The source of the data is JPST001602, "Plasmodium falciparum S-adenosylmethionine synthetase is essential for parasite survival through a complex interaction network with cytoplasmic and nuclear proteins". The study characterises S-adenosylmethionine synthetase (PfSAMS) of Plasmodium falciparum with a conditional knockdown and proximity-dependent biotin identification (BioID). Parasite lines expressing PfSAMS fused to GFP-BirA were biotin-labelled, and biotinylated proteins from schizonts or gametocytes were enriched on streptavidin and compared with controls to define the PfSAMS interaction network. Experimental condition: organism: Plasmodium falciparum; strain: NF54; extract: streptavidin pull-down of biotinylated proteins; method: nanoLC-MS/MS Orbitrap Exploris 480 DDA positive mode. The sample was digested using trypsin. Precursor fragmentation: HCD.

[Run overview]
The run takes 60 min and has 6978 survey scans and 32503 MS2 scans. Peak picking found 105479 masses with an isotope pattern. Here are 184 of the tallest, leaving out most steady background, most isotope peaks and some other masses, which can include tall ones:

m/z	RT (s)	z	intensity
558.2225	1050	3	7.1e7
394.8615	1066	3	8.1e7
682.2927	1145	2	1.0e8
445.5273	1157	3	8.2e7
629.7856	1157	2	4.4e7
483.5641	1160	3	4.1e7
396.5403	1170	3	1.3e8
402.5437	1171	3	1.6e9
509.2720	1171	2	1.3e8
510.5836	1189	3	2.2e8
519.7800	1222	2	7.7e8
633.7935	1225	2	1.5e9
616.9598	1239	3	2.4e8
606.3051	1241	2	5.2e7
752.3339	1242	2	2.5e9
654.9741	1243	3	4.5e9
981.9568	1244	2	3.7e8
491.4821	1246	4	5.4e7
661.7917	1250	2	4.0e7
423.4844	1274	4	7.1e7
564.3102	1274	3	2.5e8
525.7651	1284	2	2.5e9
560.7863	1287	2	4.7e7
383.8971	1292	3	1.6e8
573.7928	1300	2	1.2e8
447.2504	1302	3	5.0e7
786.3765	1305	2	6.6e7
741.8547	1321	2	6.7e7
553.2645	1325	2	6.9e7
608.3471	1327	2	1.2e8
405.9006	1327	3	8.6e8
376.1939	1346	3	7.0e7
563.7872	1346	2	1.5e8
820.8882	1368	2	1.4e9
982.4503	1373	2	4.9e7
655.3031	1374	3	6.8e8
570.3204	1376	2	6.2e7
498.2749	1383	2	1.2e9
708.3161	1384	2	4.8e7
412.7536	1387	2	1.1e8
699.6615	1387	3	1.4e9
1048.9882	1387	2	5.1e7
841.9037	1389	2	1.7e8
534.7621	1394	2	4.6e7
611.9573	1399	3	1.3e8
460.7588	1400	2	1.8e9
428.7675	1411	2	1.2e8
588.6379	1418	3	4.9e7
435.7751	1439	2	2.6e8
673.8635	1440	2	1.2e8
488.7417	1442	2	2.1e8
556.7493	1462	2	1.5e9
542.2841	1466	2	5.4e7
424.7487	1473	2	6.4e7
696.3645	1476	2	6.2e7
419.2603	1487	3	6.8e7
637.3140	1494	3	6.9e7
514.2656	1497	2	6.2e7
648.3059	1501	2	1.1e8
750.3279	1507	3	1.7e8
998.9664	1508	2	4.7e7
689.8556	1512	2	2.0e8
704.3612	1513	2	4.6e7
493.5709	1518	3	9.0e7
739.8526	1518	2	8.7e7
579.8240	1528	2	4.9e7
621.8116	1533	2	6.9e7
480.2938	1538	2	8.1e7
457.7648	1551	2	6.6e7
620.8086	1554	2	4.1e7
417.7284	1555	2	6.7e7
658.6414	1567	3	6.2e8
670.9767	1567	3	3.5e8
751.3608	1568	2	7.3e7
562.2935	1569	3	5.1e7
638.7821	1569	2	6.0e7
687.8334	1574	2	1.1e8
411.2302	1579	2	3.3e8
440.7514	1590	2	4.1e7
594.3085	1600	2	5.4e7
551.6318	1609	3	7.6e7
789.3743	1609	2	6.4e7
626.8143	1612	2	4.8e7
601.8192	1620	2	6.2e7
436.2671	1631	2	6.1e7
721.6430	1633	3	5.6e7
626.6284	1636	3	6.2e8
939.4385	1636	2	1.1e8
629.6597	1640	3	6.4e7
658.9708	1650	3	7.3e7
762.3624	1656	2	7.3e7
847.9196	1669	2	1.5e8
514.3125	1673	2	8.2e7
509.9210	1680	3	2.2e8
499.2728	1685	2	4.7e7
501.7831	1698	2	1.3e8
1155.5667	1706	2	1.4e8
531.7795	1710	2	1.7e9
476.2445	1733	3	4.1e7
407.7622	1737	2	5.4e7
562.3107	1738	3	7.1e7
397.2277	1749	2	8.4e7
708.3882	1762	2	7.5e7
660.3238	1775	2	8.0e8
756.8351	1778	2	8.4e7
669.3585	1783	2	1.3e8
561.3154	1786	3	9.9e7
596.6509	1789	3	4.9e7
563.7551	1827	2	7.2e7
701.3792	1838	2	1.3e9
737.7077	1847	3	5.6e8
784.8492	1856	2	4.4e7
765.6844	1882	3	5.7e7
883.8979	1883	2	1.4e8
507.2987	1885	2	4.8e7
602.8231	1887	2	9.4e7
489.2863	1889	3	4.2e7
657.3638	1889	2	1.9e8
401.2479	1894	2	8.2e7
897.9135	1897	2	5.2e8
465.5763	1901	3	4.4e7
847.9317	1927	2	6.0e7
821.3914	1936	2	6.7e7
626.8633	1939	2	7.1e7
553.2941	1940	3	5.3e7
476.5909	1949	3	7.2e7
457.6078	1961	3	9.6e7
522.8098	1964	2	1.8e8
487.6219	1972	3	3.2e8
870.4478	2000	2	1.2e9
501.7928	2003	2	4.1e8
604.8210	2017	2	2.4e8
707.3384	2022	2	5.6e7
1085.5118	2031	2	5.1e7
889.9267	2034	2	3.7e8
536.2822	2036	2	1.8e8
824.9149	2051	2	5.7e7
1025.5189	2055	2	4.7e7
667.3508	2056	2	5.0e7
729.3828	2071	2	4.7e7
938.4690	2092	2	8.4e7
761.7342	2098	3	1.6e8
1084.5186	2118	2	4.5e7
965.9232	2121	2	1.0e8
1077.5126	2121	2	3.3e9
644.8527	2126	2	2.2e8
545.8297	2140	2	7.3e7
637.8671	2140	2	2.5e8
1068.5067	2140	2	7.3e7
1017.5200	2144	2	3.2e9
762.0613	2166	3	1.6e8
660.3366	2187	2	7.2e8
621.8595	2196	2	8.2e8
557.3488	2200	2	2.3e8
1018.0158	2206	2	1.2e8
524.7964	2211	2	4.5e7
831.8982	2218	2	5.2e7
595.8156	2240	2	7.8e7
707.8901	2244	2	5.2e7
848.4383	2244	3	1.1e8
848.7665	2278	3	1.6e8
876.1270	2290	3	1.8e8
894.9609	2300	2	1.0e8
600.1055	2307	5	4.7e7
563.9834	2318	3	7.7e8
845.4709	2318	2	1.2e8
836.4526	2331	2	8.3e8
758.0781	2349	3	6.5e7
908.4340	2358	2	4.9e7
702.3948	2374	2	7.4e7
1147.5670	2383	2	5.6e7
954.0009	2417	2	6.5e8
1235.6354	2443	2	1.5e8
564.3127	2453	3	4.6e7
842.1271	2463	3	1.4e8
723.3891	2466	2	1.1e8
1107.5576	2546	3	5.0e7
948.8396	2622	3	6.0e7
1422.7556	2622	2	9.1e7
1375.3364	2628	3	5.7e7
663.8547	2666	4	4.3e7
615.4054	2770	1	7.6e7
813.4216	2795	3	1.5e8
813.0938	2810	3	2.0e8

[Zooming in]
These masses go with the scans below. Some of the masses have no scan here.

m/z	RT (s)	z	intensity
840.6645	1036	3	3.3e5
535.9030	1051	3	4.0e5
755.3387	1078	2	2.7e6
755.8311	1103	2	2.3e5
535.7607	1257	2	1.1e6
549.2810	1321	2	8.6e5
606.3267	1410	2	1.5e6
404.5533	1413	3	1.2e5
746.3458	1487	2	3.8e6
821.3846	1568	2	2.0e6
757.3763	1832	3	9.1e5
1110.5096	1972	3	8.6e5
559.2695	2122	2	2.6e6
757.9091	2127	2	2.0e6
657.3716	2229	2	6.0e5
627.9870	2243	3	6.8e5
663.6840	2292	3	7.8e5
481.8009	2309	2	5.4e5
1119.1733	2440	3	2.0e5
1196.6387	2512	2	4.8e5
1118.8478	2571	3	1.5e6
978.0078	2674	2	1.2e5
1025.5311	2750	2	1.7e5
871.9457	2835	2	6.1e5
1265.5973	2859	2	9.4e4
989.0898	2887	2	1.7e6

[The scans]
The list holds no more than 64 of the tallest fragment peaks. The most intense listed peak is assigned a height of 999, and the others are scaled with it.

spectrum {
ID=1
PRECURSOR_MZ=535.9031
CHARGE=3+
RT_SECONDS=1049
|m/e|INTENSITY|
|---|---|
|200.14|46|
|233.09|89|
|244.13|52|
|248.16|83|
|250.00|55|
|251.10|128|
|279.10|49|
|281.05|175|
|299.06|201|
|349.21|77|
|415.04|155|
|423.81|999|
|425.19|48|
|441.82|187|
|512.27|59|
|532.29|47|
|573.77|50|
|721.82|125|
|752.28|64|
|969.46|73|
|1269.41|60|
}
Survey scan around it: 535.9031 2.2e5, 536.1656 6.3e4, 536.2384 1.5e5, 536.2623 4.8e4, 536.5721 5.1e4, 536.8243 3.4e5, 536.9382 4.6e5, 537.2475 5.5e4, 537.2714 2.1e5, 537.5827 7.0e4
Peak identities:
a2: 251.10
y12^2: 721.82
y2: 248.16
y3: 349.21
y8: 969.46
b6: 752.28
y4: 512.27
b2: 279.10
Possible sequences:
#1 YDDDKDINDYTTK 99%

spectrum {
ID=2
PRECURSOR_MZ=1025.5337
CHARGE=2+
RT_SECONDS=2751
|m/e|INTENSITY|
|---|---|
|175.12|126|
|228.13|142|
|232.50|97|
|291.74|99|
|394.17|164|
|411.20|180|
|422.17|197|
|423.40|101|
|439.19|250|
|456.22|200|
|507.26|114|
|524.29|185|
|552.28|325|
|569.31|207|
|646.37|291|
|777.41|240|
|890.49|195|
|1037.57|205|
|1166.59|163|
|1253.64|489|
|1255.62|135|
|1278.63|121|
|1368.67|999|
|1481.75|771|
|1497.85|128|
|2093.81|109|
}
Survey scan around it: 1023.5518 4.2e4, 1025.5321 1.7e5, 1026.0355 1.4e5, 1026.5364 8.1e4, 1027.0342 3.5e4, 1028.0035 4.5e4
Peak identities:
y12: 1368.67
y13: 1481.75
y11: 1253.64
b6-NH3: 552.28
y6: 646.37
b5-NH3: 439.19
y7: 777.41
b6: 569.31
y9: 1037.57
b5: 456.22
y8: 890.49
b2: 228.13
b12-H2O: 1255.62
y1: 175.12
Possible sequences:
#1 LNGGNIIDSEFLMGMVIAR 99%

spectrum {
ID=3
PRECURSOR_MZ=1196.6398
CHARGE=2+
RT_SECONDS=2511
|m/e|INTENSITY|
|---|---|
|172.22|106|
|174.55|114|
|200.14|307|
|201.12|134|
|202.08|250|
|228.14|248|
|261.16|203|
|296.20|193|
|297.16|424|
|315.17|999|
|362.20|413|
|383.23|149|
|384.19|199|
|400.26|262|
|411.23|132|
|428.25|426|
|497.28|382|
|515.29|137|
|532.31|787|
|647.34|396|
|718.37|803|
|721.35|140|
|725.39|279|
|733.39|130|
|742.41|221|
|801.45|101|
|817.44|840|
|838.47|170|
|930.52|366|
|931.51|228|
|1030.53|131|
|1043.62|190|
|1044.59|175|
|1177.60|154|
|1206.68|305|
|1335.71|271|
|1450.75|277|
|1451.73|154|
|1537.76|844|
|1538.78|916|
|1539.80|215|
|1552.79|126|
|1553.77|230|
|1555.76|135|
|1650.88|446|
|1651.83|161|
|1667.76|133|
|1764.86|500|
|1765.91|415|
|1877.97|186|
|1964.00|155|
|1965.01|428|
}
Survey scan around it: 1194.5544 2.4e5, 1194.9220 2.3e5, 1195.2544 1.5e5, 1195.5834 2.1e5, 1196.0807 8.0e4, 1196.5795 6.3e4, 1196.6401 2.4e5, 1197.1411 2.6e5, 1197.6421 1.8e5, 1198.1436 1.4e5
Peak identities:
b3: 315.17
y14 M+1: 1538.78
y14: 1537.76
y8: 817.44
y7: 718.37
y5: 532.31
y15: 1650.88
y18: 1965.01
b4: 428.25
b3-H2O: 297.16
y3: 362.20
y6: 647.34
b5-H2O: 497.28
y9: 930.52
internal NI-CO: 200.14
y11: 1206.68
b7-NH3: 725.39
y13: 1450.75
y12: 1335.71
a4: 400.26
internal SN: 202.08
internal NI: 228.14
b7: 742.41
y2: 261.16
y10: 1043.62
y17: 1877.97
b8-NH3: 838.47
b5: 515.29
b2: 201.12
y19-H2O^2: 1030.53
Possible sequences:
#1 ISNISLNISDEYLIVADGITNK 99%

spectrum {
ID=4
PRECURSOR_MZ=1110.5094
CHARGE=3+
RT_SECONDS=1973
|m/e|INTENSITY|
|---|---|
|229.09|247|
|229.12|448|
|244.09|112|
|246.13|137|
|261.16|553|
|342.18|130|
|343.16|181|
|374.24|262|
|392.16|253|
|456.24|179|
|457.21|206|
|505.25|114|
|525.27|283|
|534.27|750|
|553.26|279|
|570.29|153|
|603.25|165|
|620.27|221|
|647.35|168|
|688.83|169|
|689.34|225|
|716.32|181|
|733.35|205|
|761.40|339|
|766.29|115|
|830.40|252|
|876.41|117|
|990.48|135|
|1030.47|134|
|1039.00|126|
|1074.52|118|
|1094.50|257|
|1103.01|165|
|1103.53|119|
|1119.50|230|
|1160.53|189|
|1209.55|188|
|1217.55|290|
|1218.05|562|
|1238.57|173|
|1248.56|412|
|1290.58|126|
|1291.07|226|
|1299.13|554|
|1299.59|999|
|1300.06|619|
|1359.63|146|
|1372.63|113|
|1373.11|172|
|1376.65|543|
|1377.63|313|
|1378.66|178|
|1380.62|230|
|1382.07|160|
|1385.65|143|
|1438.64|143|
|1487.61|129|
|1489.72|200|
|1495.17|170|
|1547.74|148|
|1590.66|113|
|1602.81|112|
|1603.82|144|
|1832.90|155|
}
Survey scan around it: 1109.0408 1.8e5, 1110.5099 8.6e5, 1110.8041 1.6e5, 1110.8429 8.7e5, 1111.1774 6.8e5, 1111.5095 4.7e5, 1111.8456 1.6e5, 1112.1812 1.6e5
Peak identities:
y4: 534.27
y20^2 M+1: 1218.05
y2: 261.16
y11: 1376.65
b2: 229.12
y10: 1248.56
y6: 761.40
y20^2: 1217.55
b5-NH3: 553.26
y3: 374.24
y18-NH3^2: 1094.50
internal NNY: 392.16
internal NN: 229.09
y22^2: 1380.62
y9: 1119.50
internal DINN: 457.21
b6: 733.35
y12: 1489.72
y19^2: 1160.53
internal DIN: 343.16
b6-NH3: 716.32
b4: 456.24
y11^2: 688.83
y5: 647.35
y18^2: 1103.01
b5: 570.29
y11-NH3: 1359.63
y13 M+1: 1603.82
y8: 990.48
y17-NH3^2: 1030.47
internal INN: 342.18
y21-NH3^2: 1290.58
y17^2: 1039.00
y7: 876.41
y13: 1602.81
internal DQ: 244.09
Possible sequences:
#1 IDINNYYNDQNMNDLIKEENDNIC(cam)LNK 99%

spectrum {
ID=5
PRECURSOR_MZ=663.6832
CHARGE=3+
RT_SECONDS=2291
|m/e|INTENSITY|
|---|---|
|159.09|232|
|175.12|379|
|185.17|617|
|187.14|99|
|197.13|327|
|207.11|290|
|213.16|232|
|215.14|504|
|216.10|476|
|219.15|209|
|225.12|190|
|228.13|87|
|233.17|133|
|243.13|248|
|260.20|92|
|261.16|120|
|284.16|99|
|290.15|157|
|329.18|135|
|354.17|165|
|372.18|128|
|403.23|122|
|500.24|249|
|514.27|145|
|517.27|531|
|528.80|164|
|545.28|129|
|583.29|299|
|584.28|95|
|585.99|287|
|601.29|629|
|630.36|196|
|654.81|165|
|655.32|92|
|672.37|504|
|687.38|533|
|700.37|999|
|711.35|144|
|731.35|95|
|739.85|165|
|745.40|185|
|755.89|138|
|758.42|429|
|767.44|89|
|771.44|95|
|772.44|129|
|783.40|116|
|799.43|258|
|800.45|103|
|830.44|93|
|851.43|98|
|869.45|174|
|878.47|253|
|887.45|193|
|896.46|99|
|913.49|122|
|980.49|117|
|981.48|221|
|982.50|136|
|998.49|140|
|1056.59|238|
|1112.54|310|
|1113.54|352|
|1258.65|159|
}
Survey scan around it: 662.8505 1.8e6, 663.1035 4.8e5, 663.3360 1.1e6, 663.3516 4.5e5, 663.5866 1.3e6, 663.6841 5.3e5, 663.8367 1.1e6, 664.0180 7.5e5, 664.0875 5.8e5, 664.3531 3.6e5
Peak identities:
a2: 215.14
b10-H2O: 1113.54
b2: 243.13
y9: 1056.59
b2-H2O: 225.12
y6: 745.40
b3-H2O: 354.17
y9^2: 528.80
y11: 1258.65
y4: 545.28
b3: 372.18
Possible sequences:
#1 ELELFVDSPTISLHNFK 90%

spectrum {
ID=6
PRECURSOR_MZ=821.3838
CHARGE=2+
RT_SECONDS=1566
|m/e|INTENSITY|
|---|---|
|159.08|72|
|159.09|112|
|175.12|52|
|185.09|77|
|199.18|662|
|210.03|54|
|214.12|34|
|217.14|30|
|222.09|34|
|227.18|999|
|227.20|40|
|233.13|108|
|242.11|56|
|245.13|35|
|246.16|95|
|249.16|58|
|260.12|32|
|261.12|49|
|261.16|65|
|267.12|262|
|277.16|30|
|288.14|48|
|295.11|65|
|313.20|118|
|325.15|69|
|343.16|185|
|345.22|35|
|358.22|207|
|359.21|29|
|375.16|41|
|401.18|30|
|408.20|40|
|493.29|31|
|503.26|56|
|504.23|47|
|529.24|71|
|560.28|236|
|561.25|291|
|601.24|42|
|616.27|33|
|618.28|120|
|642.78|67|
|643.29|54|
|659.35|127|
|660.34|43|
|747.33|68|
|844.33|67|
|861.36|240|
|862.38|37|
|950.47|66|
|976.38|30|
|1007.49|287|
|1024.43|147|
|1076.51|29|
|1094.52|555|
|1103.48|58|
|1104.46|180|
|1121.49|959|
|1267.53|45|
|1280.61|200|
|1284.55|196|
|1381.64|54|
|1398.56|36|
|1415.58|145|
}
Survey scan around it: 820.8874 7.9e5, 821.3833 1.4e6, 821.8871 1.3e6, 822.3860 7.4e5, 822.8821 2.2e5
Peak identities:
b2: 227.18
y9: 1121.49
a2: 199.18
y9^2: 561.25
internal MY-CO: 267.12
b3: 358.22
y10: 1284.55
y9-NH3: 1104.46
y8: 1024.43
y11: 1415.58
y5: 618.28
internal YP-CO: 233.13
y6: 747.33
y10^2: 642.78
y2: 261.16
internal MY: 295.11
y9-H2O: 1103.48
internal YP: 261.12
y10-NH3: 1267.53
internal IMY: 408.20
y11-NH3: 1398.56
internal IM: 245.13
internal IM-CO: 217.14
Possible sequences:
#1 LIMYPYNENNENK 99%

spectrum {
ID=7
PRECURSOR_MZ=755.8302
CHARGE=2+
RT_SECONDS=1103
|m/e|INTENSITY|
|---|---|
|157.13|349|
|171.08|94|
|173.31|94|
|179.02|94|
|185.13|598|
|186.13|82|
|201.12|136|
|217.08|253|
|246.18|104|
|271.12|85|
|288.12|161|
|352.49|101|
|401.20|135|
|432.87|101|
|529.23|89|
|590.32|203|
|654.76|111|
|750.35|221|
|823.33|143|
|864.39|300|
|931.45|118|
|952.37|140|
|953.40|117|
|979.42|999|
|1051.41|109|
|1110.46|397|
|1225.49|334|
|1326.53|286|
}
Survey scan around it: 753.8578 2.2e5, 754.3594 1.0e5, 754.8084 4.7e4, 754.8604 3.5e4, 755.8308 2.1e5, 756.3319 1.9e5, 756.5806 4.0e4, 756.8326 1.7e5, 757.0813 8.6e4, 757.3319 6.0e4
Peak identities:
y9: 979.42
b2: 185.13
y10: 1110.46
a2: 157.13
y11: 1225.49
y8: 864.39
y12: 1326.53
internal TD: 217.08
y7: 750.35
y6: 590.32
internal ATD: 288.12
b4: 401.20
y2: 246.18
Possible sequences:
#1 IATDMN(deam)NC(cam)SGAEVK 95%

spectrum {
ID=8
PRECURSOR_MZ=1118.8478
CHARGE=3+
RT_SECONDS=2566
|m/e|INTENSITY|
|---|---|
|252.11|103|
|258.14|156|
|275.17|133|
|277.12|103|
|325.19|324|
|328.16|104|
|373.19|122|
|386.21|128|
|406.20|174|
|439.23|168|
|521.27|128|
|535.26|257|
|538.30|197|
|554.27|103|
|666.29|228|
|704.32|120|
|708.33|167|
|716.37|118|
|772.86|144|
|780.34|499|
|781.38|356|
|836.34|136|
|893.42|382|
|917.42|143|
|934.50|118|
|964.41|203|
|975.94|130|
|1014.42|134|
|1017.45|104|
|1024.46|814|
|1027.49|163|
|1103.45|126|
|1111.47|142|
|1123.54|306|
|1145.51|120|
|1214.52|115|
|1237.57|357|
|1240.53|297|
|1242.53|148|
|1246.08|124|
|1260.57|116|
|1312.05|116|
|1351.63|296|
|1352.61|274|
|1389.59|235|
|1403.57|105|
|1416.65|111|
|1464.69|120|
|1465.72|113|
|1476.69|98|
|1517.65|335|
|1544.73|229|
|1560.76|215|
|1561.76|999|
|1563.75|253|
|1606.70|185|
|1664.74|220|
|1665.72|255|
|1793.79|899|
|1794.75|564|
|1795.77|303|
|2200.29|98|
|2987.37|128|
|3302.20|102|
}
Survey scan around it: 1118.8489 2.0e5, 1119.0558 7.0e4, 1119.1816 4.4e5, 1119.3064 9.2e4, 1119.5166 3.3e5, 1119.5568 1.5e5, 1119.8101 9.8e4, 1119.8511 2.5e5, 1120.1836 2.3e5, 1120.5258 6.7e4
Peak identities:
y13: 1561.76
b15: 1793.79
y8: 1024.46
b7: 780.34
y7: 893.42
y10: 1237.57
y13^2: 781.38
b13: 1517.65
internal PLN: 325.19
y9: 1123.54
y11: 1351.63
y22^2: 1352.61
y4: 535.26
b12: 1389.59
y13-NH3: 1544.73
y5: 666.29
b14: 1664.74
internal PLNNV: 538.30
internal PLNN: 439.23
y2-NH3: 258.14
b11-H2O: 1242.53
y13-NH3^2: 772.86
b8: 917.42
y2: 275.17
y3-H2O: 386.21
b4-H2O: 373.19
y12: 1464.69
b10: 1145.51
b11: 1260.57
internal NNV: 328.16
b5: 554.27
Possible sequences:
#1 FGVSYPEHLDDEQFEPLNNVMLNMMEQK 99%

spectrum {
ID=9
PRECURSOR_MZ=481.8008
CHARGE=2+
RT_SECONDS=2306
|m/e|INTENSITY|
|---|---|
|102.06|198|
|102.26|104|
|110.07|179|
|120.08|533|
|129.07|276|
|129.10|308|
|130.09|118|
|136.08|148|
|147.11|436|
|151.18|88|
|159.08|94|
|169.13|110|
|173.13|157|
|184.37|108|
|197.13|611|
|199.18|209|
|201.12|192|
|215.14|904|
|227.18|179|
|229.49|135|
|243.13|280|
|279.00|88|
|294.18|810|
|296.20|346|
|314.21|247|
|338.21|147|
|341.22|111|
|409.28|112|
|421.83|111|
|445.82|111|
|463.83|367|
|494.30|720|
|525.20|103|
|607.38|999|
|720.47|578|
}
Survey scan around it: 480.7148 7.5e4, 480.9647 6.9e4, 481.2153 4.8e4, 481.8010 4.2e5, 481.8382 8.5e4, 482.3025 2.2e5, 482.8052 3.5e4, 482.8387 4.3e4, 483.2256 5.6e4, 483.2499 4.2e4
Peak identities:
y5: 607.38
a2: 215.14
y2: 294.18
y4: 494.30
y6: 720.47
imm F: 120.08
y1: 147.11
internal ILS-H2O: 296.20
y1-H2O: 129.10
b2: 243.13
internal ILS: 314.21
internal II-CO: 199.18
a1: 102.06
internal LS: 201.12
internal II: 227.18
internal LS-CO: 173.13
b3-H2O: 338.21
y1-NH3: 130.09
Possible sequences:
#1 EIILSIFK 99%

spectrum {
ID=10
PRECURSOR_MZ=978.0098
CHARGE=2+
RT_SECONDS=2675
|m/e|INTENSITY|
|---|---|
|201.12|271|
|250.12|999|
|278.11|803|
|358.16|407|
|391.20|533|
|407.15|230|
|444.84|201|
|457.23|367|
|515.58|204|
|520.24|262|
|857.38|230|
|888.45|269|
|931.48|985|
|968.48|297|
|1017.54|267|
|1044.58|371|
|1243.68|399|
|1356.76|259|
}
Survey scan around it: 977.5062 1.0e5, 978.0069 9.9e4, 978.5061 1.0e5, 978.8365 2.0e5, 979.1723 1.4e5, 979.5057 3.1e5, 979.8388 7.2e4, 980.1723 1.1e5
Peak identities:
a2: 250.12
y7: 931.48
b2: 278.11
b3: 391.20
y8: 1044.58
b4: 520.24
Possible sequences:
#1 NYIEYNILPYYFLTK picked at isotope +1 90%

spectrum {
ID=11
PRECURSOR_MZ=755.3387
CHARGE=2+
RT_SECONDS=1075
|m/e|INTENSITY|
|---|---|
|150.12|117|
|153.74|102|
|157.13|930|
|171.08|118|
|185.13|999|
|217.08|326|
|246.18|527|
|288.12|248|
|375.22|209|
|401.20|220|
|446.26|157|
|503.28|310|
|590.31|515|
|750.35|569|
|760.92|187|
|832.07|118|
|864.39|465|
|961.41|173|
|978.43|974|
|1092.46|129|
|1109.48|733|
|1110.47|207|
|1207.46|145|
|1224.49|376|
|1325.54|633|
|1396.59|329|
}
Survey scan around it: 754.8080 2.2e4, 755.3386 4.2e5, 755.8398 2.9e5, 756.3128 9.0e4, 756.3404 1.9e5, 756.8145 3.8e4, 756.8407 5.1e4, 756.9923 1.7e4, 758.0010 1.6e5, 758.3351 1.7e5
Compared with scan 7, the neutral mass is about 0.98 Da lighter. Shared peaks include that scan's b2, b4, y2, y6, y7 and y8. Shifted by that mass: scan 7's y9 to 978.43, y10 to 1109.48, y11 to 1224.49, y12 to 1325.54.
Peak identities:
b2: 185.13
y9: 978.43
a2: 157.13
y10: 1109.48
y12: 1325.54
y7: 750.35
y2: 246.18
y6: 590.31
y8: 864.39
y11: 1224.49
y13: 1396.59
internal TD: 217.08
y5: 503.28
internal ATD: 288.12
b4: 401.20
y3: 375.22
y9-NH3: 961.41
y4: 446.26
y11-NH3: 1207.46
y10-NH3: 1092.46
Possible sequences:
#1 IATDMNNC(cam)SGAEVK 99%

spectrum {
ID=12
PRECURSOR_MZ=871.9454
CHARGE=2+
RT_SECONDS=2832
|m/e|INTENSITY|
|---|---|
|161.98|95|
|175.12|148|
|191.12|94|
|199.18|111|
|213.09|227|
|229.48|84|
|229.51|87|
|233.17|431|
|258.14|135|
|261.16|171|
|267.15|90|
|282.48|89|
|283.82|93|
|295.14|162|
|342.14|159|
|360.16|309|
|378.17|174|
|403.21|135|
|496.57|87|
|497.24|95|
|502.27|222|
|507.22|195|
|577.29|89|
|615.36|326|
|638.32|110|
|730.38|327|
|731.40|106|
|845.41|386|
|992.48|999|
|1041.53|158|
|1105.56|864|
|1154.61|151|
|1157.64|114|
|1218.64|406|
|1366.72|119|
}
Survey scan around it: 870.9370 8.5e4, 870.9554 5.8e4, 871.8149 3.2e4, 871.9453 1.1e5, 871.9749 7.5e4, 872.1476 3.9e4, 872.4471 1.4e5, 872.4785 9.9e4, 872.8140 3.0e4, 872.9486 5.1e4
Peak identities:
y8: 992.48
y9: 1105.56
internal FL-CO: 233.17
y10: 1218.64
y7: 845.41
y6: 730.38
y5: 615.36
b3-H2O: 360.16
b2-H2O: 213.09
y4: 502.27
b4-H2O: 507.22
b3: 378.17
internal FL: 261.16
internal FF: 295.14
y1: 175.12
y3: 403.21
b5: 638.32
internal FF-CO: 267.15
Possible sequences:
#1 ETFFLLFDDIVNNR 99%

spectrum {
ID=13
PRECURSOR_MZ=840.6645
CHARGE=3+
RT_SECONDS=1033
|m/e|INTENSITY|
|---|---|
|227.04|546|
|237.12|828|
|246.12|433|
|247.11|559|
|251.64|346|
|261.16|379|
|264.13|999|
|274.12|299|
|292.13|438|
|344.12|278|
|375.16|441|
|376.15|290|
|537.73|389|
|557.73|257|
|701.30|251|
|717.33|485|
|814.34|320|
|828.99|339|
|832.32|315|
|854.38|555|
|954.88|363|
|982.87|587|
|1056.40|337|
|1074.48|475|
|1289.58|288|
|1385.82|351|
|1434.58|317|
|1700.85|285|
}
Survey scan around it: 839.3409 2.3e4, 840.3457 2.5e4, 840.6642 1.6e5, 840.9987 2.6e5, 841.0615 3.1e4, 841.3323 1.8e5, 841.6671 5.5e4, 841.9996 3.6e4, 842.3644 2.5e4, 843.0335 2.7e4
Peak identities:
a2: 264.13
y17^2: 982.87
y7: 854.38
y6: 717.33
y9: 1074.48
b3-H2O: 375.16
b2: 292.13
y9^2: 537.73
y2: 261.16
y14^2: 832.32
b2-H2O: 274.12
b3-NH3: 376.15
Possible sequences:
#1 QYTYGDEDDMNNGYHNNNNNK 90%

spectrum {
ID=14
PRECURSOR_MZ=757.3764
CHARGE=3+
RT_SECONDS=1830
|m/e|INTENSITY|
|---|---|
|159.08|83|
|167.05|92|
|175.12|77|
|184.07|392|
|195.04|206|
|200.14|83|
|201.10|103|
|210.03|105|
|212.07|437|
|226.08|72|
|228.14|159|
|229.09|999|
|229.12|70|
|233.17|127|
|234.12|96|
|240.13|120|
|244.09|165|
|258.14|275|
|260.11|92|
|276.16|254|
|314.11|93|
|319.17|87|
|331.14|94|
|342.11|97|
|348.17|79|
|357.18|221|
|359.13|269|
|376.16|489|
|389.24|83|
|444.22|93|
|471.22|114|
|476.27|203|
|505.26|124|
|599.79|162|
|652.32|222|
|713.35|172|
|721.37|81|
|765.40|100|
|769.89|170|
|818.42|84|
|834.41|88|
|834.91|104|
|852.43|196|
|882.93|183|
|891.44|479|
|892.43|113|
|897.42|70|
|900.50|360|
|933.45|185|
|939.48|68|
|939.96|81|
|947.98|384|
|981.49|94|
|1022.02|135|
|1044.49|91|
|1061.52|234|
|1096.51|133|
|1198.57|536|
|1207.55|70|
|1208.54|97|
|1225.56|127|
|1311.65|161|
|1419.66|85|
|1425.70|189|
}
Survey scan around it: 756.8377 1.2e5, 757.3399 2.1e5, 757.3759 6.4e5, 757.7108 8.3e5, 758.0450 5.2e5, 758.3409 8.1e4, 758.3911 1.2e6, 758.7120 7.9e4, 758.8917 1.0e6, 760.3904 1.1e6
Peak identities:
b2: 229.09
y10: 1198.57
b3: 376.16
y15^2: 891.44
b2-NH3: 212.07
y16^2: 947.98
y2-H2O: 258.14
b3-NH3: 359.13
y2: 276.16
y9: 1061.52
internal INE: 357.18
y4: 476.27
y12: 1425.70
y8: 933.45
y15-NH3^2: 882.93
y12^2: 713.35
y13^2: 769.89
internal NE: 244.09
y10^2: 599.79
y11: 1311.65
internal IN: 228.14
internal NELN: 471.22
y14^2 M+1: 834.91
a2: 201.10
y9-NH3: 1044.49
y14^2: 834.41
y7: 818.42
y3: 389.24
internal IN-CO: 200.14
a3: 348.17
internal NE-H2O: 226.08
y16-NH3^2: 939.48
Possible sequences:
#1 NNFINELNIHQDENVSIEK 99%

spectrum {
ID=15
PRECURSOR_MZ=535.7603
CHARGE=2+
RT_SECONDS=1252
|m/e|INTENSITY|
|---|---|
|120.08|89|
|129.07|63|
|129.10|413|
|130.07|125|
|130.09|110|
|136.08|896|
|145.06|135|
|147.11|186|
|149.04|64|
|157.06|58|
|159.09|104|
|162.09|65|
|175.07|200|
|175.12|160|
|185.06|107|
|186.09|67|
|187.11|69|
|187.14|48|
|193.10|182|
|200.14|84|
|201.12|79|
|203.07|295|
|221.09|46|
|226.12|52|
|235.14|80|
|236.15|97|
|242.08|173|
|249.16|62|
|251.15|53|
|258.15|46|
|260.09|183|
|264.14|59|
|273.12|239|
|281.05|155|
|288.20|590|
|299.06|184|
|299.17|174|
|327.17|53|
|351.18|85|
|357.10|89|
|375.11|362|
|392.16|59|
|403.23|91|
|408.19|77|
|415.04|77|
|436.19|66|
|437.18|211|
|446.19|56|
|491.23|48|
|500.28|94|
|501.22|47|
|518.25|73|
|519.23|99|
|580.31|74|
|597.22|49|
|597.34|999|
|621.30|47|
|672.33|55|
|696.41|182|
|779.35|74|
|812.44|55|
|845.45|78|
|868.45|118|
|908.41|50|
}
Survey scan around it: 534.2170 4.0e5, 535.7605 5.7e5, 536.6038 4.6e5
Peak identities:
y5: 597.34
y2: 288.20
b4: 375.11
b2: 203.07
a2: 175.07
b3: 260.09
y6: 696.41
y5^2: 299.17
b3-H2O: 242.08
y1: 175.12
internal SG: 145.06
y8: 868.45
b2-H2O: 185.06
y4: 500.28
y3: 403.23
b4-H2O: 357.10
y5-NH3: 580.31
Possible sequences:
#1 DSGDVPPDLR 99%

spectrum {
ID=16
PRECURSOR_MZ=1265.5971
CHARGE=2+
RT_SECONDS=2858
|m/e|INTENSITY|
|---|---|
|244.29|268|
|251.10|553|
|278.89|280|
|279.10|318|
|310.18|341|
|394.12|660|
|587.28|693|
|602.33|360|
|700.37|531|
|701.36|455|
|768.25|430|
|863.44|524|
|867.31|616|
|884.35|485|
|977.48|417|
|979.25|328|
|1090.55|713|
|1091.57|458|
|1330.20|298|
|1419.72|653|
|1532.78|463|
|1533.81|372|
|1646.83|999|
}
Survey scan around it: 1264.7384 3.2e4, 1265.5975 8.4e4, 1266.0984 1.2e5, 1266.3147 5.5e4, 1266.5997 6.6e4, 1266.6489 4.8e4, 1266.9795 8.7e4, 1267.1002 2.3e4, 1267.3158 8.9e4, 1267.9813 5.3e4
Peak identities:
y13: 1646.83
y8: 1090.55
y4: 587.28
b3: 394.12
y11: 1419.72
b7-NH3: 867.31
a2: 251.10
y5: 700.37
y6: 863.44
b7: 884.35
y12: 1532.78
y11-H2O^2: 701.36
b6-NH3: 768.25
y7: 977.48
y2: 310.18
b2: 279.10
Possible sequences:
#1 DYDYNNVNIDTILNYLNYYK 99%

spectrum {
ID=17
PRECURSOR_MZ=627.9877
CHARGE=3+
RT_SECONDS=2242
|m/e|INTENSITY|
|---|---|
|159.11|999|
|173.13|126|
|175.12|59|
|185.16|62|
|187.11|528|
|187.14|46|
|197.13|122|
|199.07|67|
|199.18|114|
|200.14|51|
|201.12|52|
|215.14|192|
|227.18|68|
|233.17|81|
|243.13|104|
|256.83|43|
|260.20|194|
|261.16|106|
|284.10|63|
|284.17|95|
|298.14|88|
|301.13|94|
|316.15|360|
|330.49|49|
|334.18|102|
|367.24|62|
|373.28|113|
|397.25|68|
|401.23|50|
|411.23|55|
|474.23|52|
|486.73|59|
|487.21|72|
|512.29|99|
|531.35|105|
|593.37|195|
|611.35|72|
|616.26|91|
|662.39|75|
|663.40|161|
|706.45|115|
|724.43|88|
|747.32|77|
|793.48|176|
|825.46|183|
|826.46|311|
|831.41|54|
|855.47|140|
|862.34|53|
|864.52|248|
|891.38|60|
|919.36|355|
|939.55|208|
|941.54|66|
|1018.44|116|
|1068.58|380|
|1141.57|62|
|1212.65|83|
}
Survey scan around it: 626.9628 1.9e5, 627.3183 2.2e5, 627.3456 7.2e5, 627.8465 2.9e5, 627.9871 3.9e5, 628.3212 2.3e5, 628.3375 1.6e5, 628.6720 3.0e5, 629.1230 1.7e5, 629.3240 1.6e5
Peak identities:
b8: 919.36
y8: 864.52
y5: 593.37
y2: 260.20
y7: 793.48
b9: 1018.44
y6: 706.45
y3: 373.28
internal IGY: 334.18
b2: 301.13
b6: 747.32
b7: 862.34
y3^2: 187.14
Possible sequences:
#1 YHSLDMDGVASIGYLIK 99%
Another precursor seems to contribute: ESVLLETQQMLVDIHK, charge 3, m/z 628.34; its peaks: y2 284.17, b3 316.15, y3 397.25, y4 512.29, y5 611.35, y6 724.43, y7 855.47, y10 1212.65

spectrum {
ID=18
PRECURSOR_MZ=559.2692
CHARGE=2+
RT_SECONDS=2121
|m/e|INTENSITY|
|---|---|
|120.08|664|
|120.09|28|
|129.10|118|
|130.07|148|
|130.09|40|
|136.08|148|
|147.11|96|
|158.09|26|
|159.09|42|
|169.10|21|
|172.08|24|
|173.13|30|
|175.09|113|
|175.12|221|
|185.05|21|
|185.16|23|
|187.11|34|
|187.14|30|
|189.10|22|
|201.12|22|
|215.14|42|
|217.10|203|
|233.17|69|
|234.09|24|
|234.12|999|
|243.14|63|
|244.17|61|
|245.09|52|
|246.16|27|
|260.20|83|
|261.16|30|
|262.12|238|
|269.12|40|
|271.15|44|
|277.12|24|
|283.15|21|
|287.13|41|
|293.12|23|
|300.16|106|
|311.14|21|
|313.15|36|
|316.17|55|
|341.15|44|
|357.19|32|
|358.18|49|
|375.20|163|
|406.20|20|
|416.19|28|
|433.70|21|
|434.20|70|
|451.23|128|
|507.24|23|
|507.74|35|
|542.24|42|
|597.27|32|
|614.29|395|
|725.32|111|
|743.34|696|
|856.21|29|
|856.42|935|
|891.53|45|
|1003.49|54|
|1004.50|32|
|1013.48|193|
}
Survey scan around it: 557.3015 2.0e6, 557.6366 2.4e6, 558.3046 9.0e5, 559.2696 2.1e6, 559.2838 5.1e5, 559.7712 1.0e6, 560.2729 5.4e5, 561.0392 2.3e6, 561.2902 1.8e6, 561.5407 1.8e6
Peak identities:
a2: 234.12
y6: 856.42
y5: 743.34
imm F: 120.08
y4: 614.29
b2: 262.12
y1: 175.12
b3: 375.20
imm Y: 136.08
y3: 451.23
y5-H2O: 725.32
y3-NH3: 434.20
internal FL-CO: 233.17
internal LE: 243.14
y7: 1003.49
b2-NH3: 245.09
b3-NH3: 358.18
internal LE-CO: 215.14
y2-NH3: 287.13
b3-H2O: 357.19
y4-NH3: 597.27
internal FL: 261.16
y1-NH3: 158.09
internal FE: 277.12
internal EY: 293.12
internal YF: 311.14
internal LEY: 406.20
Possible sequences:
#1 NFLEYFER 99%

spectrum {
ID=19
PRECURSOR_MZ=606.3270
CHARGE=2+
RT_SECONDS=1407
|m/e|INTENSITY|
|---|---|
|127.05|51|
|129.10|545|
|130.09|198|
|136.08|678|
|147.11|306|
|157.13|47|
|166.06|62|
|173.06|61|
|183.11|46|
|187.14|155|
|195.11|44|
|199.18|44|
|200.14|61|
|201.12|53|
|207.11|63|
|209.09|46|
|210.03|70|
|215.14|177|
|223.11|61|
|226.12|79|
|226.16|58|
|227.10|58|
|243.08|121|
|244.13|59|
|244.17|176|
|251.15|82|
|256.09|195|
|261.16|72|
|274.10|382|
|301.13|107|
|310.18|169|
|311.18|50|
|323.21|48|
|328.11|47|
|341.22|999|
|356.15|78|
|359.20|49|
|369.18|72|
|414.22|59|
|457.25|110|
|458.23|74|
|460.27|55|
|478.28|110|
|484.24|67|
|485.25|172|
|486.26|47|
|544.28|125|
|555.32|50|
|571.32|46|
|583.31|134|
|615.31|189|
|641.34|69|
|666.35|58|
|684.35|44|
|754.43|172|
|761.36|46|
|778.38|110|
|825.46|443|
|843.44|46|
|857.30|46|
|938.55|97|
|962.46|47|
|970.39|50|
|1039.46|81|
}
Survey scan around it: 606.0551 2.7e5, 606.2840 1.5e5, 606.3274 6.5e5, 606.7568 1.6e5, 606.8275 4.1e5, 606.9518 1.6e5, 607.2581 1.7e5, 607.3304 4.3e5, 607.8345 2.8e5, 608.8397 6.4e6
Peak identities:
y3: 341.22
imm Y: 136.08
y1-H2O: 129.10
y7: 825.46
b3: 274.10
y1: 147.11
y1-NH3: 130.09
b3-H2O: 256.09
internal TL: 215.14
y2: 244.17
y6: 754.43
internal ALYH: 485.25
internal TL-CO: 187.14
y4: 478.28
internal YH: 301.13
y8: 938.55
b5: 458.23
b4-H2O: 369.18
y5: 641.34
b2: 173.06
internal LYH: 414.22
y2-H2O: 226.16
y4-H2O: 460.27
y3-H2O: 323.21
b6: 571.32
internal PP: 195.11
Possible sequences:
#1 GDTLALYHPPK 99%

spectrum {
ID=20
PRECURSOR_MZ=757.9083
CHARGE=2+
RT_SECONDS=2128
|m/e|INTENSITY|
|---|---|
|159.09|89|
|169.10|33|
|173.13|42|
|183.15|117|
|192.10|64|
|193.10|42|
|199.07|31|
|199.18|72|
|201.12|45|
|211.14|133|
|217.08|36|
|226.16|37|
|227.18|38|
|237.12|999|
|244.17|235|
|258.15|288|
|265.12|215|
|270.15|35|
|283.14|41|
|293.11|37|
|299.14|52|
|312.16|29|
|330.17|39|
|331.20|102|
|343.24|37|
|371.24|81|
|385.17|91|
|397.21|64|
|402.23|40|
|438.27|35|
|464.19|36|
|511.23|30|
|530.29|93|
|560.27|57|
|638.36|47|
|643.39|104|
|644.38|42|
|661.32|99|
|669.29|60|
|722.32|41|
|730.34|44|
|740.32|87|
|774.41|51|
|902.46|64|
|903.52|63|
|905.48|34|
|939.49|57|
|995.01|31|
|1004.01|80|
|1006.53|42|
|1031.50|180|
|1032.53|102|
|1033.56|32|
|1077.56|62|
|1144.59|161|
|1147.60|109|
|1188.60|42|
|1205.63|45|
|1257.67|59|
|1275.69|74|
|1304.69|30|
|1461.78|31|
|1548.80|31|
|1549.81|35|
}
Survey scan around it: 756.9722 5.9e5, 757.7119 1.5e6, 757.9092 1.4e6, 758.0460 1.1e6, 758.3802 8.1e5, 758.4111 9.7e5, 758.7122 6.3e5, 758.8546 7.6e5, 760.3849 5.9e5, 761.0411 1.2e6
Peak identities:
b3: 258.15
y8: 1031.50
y9: 1144.59
y5: 661.32
b4: 371.24
y7: 902.46
y3: 397.21
y10: 1257.67
y4: 560.27
y6: 774.41
b11: 1205.63
b11-NH3: 1188.60
a4: 343.24
Possible sequences:
#1 SGLLLEQITYSYK 99%
Another precursor seems to contribute: TYESLESWKDEFLIQASPK, charge 3, m/z 757.71; its peaks: y2 244.17, b2 265.12, y3 331.20, y4 402.23, y5 530.29, y10 1147.60, y11 1275.69, y12 1461.78

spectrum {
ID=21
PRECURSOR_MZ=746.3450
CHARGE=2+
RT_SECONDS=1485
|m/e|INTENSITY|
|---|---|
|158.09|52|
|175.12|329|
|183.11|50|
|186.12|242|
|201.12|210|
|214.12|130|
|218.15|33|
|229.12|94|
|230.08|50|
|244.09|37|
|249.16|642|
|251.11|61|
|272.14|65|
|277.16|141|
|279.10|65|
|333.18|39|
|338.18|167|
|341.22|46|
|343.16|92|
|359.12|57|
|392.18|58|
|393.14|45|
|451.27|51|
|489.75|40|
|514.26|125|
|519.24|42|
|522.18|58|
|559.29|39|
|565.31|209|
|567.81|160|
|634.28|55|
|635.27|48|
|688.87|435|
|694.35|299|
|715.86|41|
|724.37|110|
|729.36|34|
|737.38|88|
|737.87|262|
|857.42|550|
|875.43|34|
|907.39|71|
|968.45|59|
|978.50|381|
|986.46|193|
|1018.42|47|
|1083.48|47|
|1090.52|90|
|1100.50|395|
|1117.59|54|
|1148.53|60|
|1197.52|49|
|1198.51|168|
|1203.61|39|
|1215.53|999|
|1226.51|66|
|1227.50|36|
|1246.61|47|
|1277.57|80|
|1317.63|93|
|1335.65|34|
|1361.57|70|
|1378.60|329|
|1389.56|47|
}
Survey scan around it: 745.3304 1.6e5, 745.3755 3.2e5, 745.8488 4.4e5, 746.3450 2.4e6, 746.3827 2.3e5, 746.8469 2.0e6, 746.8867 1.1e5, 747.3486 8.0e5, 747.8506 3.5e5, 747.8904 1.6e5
Peak identities:
y9: 1215.53
a2: 249.16
y6: 857.42
y8: 1100.50
y10: 1378.60
y1: 175.12
y5: 694.35
y4: 565.31
y7: 986.46
y9-NH3: 1198.51
y2: 338.18
b2: 277.16
y10-NH3: 1361.57
internal YD: 279.10
y7-H2O: 968.45
internal YDNE: 522.18
b3: 392.18
internal DNE: 359.12
y1-NH3: 158.09
y3: 451.27
internal DN: 230.08
y9-H2O: 1197.52
b5: 635.27
y8-NH3: 1083.48
internal YDN: 393.14
internal NE: 244.09
Possible sequences:
#1 IYDNEYENIYR 99%

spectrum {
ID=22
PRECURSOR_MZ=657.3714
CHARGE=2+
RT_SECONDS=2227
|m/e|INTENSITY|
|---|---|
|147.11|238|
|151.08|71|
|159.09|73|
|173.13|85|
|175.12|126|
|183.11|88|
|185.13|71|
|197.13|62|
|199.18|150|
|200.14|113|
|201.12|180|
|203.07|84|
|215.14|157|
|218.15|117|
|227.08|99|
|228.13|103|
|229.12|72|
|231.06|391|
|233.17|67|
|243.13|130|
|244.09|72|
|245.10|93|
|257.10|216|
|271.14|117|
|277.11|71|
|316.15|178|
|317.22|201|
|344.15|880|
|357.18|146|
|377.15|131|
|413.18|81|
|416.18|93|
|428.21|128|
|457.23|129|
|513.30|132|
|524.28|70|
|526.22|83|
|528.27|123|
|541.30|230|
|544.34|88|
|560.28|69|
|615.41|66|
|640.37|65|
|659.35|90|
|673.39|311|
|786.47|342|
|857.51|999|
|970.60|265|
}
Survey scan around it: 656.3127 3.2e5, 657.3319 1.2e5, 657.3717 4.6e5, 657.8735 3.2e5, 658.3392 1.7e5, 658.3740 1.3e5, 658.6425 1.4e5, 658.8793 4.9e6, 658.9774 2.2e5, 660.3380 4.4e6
Peak identities:
y8: 857.51
b3: 344.15
b2: 231.06
y7: 786.47
y6: 673.39
y9: 970.60
y1: 147.11
y3: 317.22
y2-NH3: 201.12
a3: 316.15
internal IE-CO: 215.14
internal IEN: 357.18
internal IE: 243.13
b4: 457.23
internal AIEN: 428.21
b5: 528.27
y2: 218.15
y2-H2O: 200.14
internal NI: 228.13
y5: 544.34
a2: 203.07
internal DL: 229.12
internal EN: 244.09
internal IA: 185.13
Possible sequences:
#1 DDLIAIENIVAK 99%

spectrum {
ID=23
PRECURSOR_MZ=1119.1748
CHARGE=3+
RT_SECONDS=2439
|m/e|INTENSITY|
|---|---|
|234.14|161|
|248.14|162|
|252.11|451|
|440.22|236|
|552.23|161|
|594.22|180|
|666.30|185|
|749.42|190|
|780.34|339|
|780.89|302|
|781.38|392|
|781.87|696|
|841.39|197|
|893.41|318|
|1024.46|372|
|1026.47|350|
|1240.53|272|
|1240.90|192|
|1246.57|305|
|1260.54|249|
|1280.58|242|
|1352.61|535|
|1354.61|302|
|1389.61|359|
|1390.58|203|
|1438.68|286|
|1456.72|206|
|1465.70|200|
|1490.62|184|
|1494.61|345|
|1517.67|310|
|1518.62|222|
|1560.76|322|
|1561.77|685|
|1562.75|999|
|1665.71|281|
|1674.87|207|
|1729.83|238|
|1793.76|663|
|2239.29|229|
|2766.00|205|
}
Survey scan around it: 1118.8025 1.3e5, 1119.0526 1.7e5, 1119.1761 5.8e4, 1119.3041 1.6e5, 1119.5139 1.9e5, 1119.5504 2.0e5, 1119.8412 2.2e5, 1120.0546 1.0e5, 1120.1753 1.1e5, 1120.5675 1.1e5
Peak identities:
y13: 1562.75
y13^2: 781.87
b15: 1793.76
y11: 1352.61
y8: 1024.46
b12: 1389.61
b7: 780.34
y7: 893.41
b13: 1517.67
b11: 1260.54
internal PLN(deam)N: 440.22
y12: 1465.70
y5: 666.30
Possible sequences:
#1 FGVSYPEHLDDEQFEPLN(deam)NVMLNMMEQK 45%
#2 FGVSYPEHLDDEQFEPLNN(deam)VMLNMMEQK 40%
Localization is not certain.

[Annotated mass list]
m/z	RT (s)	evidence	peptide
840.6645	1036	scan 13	QYTYGDEDDMNNGYHNNNNNK
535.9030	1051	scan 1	YDDDKDINDYTTK
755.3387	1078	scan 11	IATDMNNC(cam)SGAEVK
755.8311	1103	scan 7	IATDMN(deam)NC(cam)SGAEVK
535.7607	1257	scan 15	DSGDVPPDLR
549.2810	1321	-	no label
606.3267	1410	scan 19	GDTLALYHPPK
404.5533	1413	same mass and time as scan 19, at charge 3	GDTLALYHPPK
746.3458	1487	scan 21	IYDNEYENIYR
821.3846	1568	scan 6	LIMYPYNENNENK
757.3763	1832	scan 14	NNFINELNIHQDENVSIEK
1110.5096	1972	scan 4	IDINNYYNDQNMNDLIKEENDNIC(cam)LNK
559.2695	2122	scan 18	NFLEYFER
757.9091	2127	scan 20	SGLLLEQITYSYK
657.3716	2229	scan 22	DDLIAIENIVAK
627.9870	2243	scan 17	YHSLDMDGVASIGYLIK
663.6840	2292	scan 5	ELELFVDSPTISLHNFK
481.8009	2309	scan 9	EIILSIFK
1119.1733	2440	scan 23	FGVSYPEHLDDEQFEPLN(deam)NVMLNMMEQK (site uncertain)
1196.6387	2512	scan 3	ISNISLNISDEYLIVADGITNK
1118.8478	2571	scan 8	FGVSYPEHLDDEQFEPLNNVMLNMMEQK
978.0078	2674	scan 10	NYIEYNILPYYFLTK picked at isotope +1
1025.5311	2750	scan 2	LNGGNIIDSEFLMGMVIAR
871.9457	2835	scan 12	ETFFLLFDDIVNNR
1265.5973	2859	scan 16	DYDYNNVNIDTILNYLNYYK
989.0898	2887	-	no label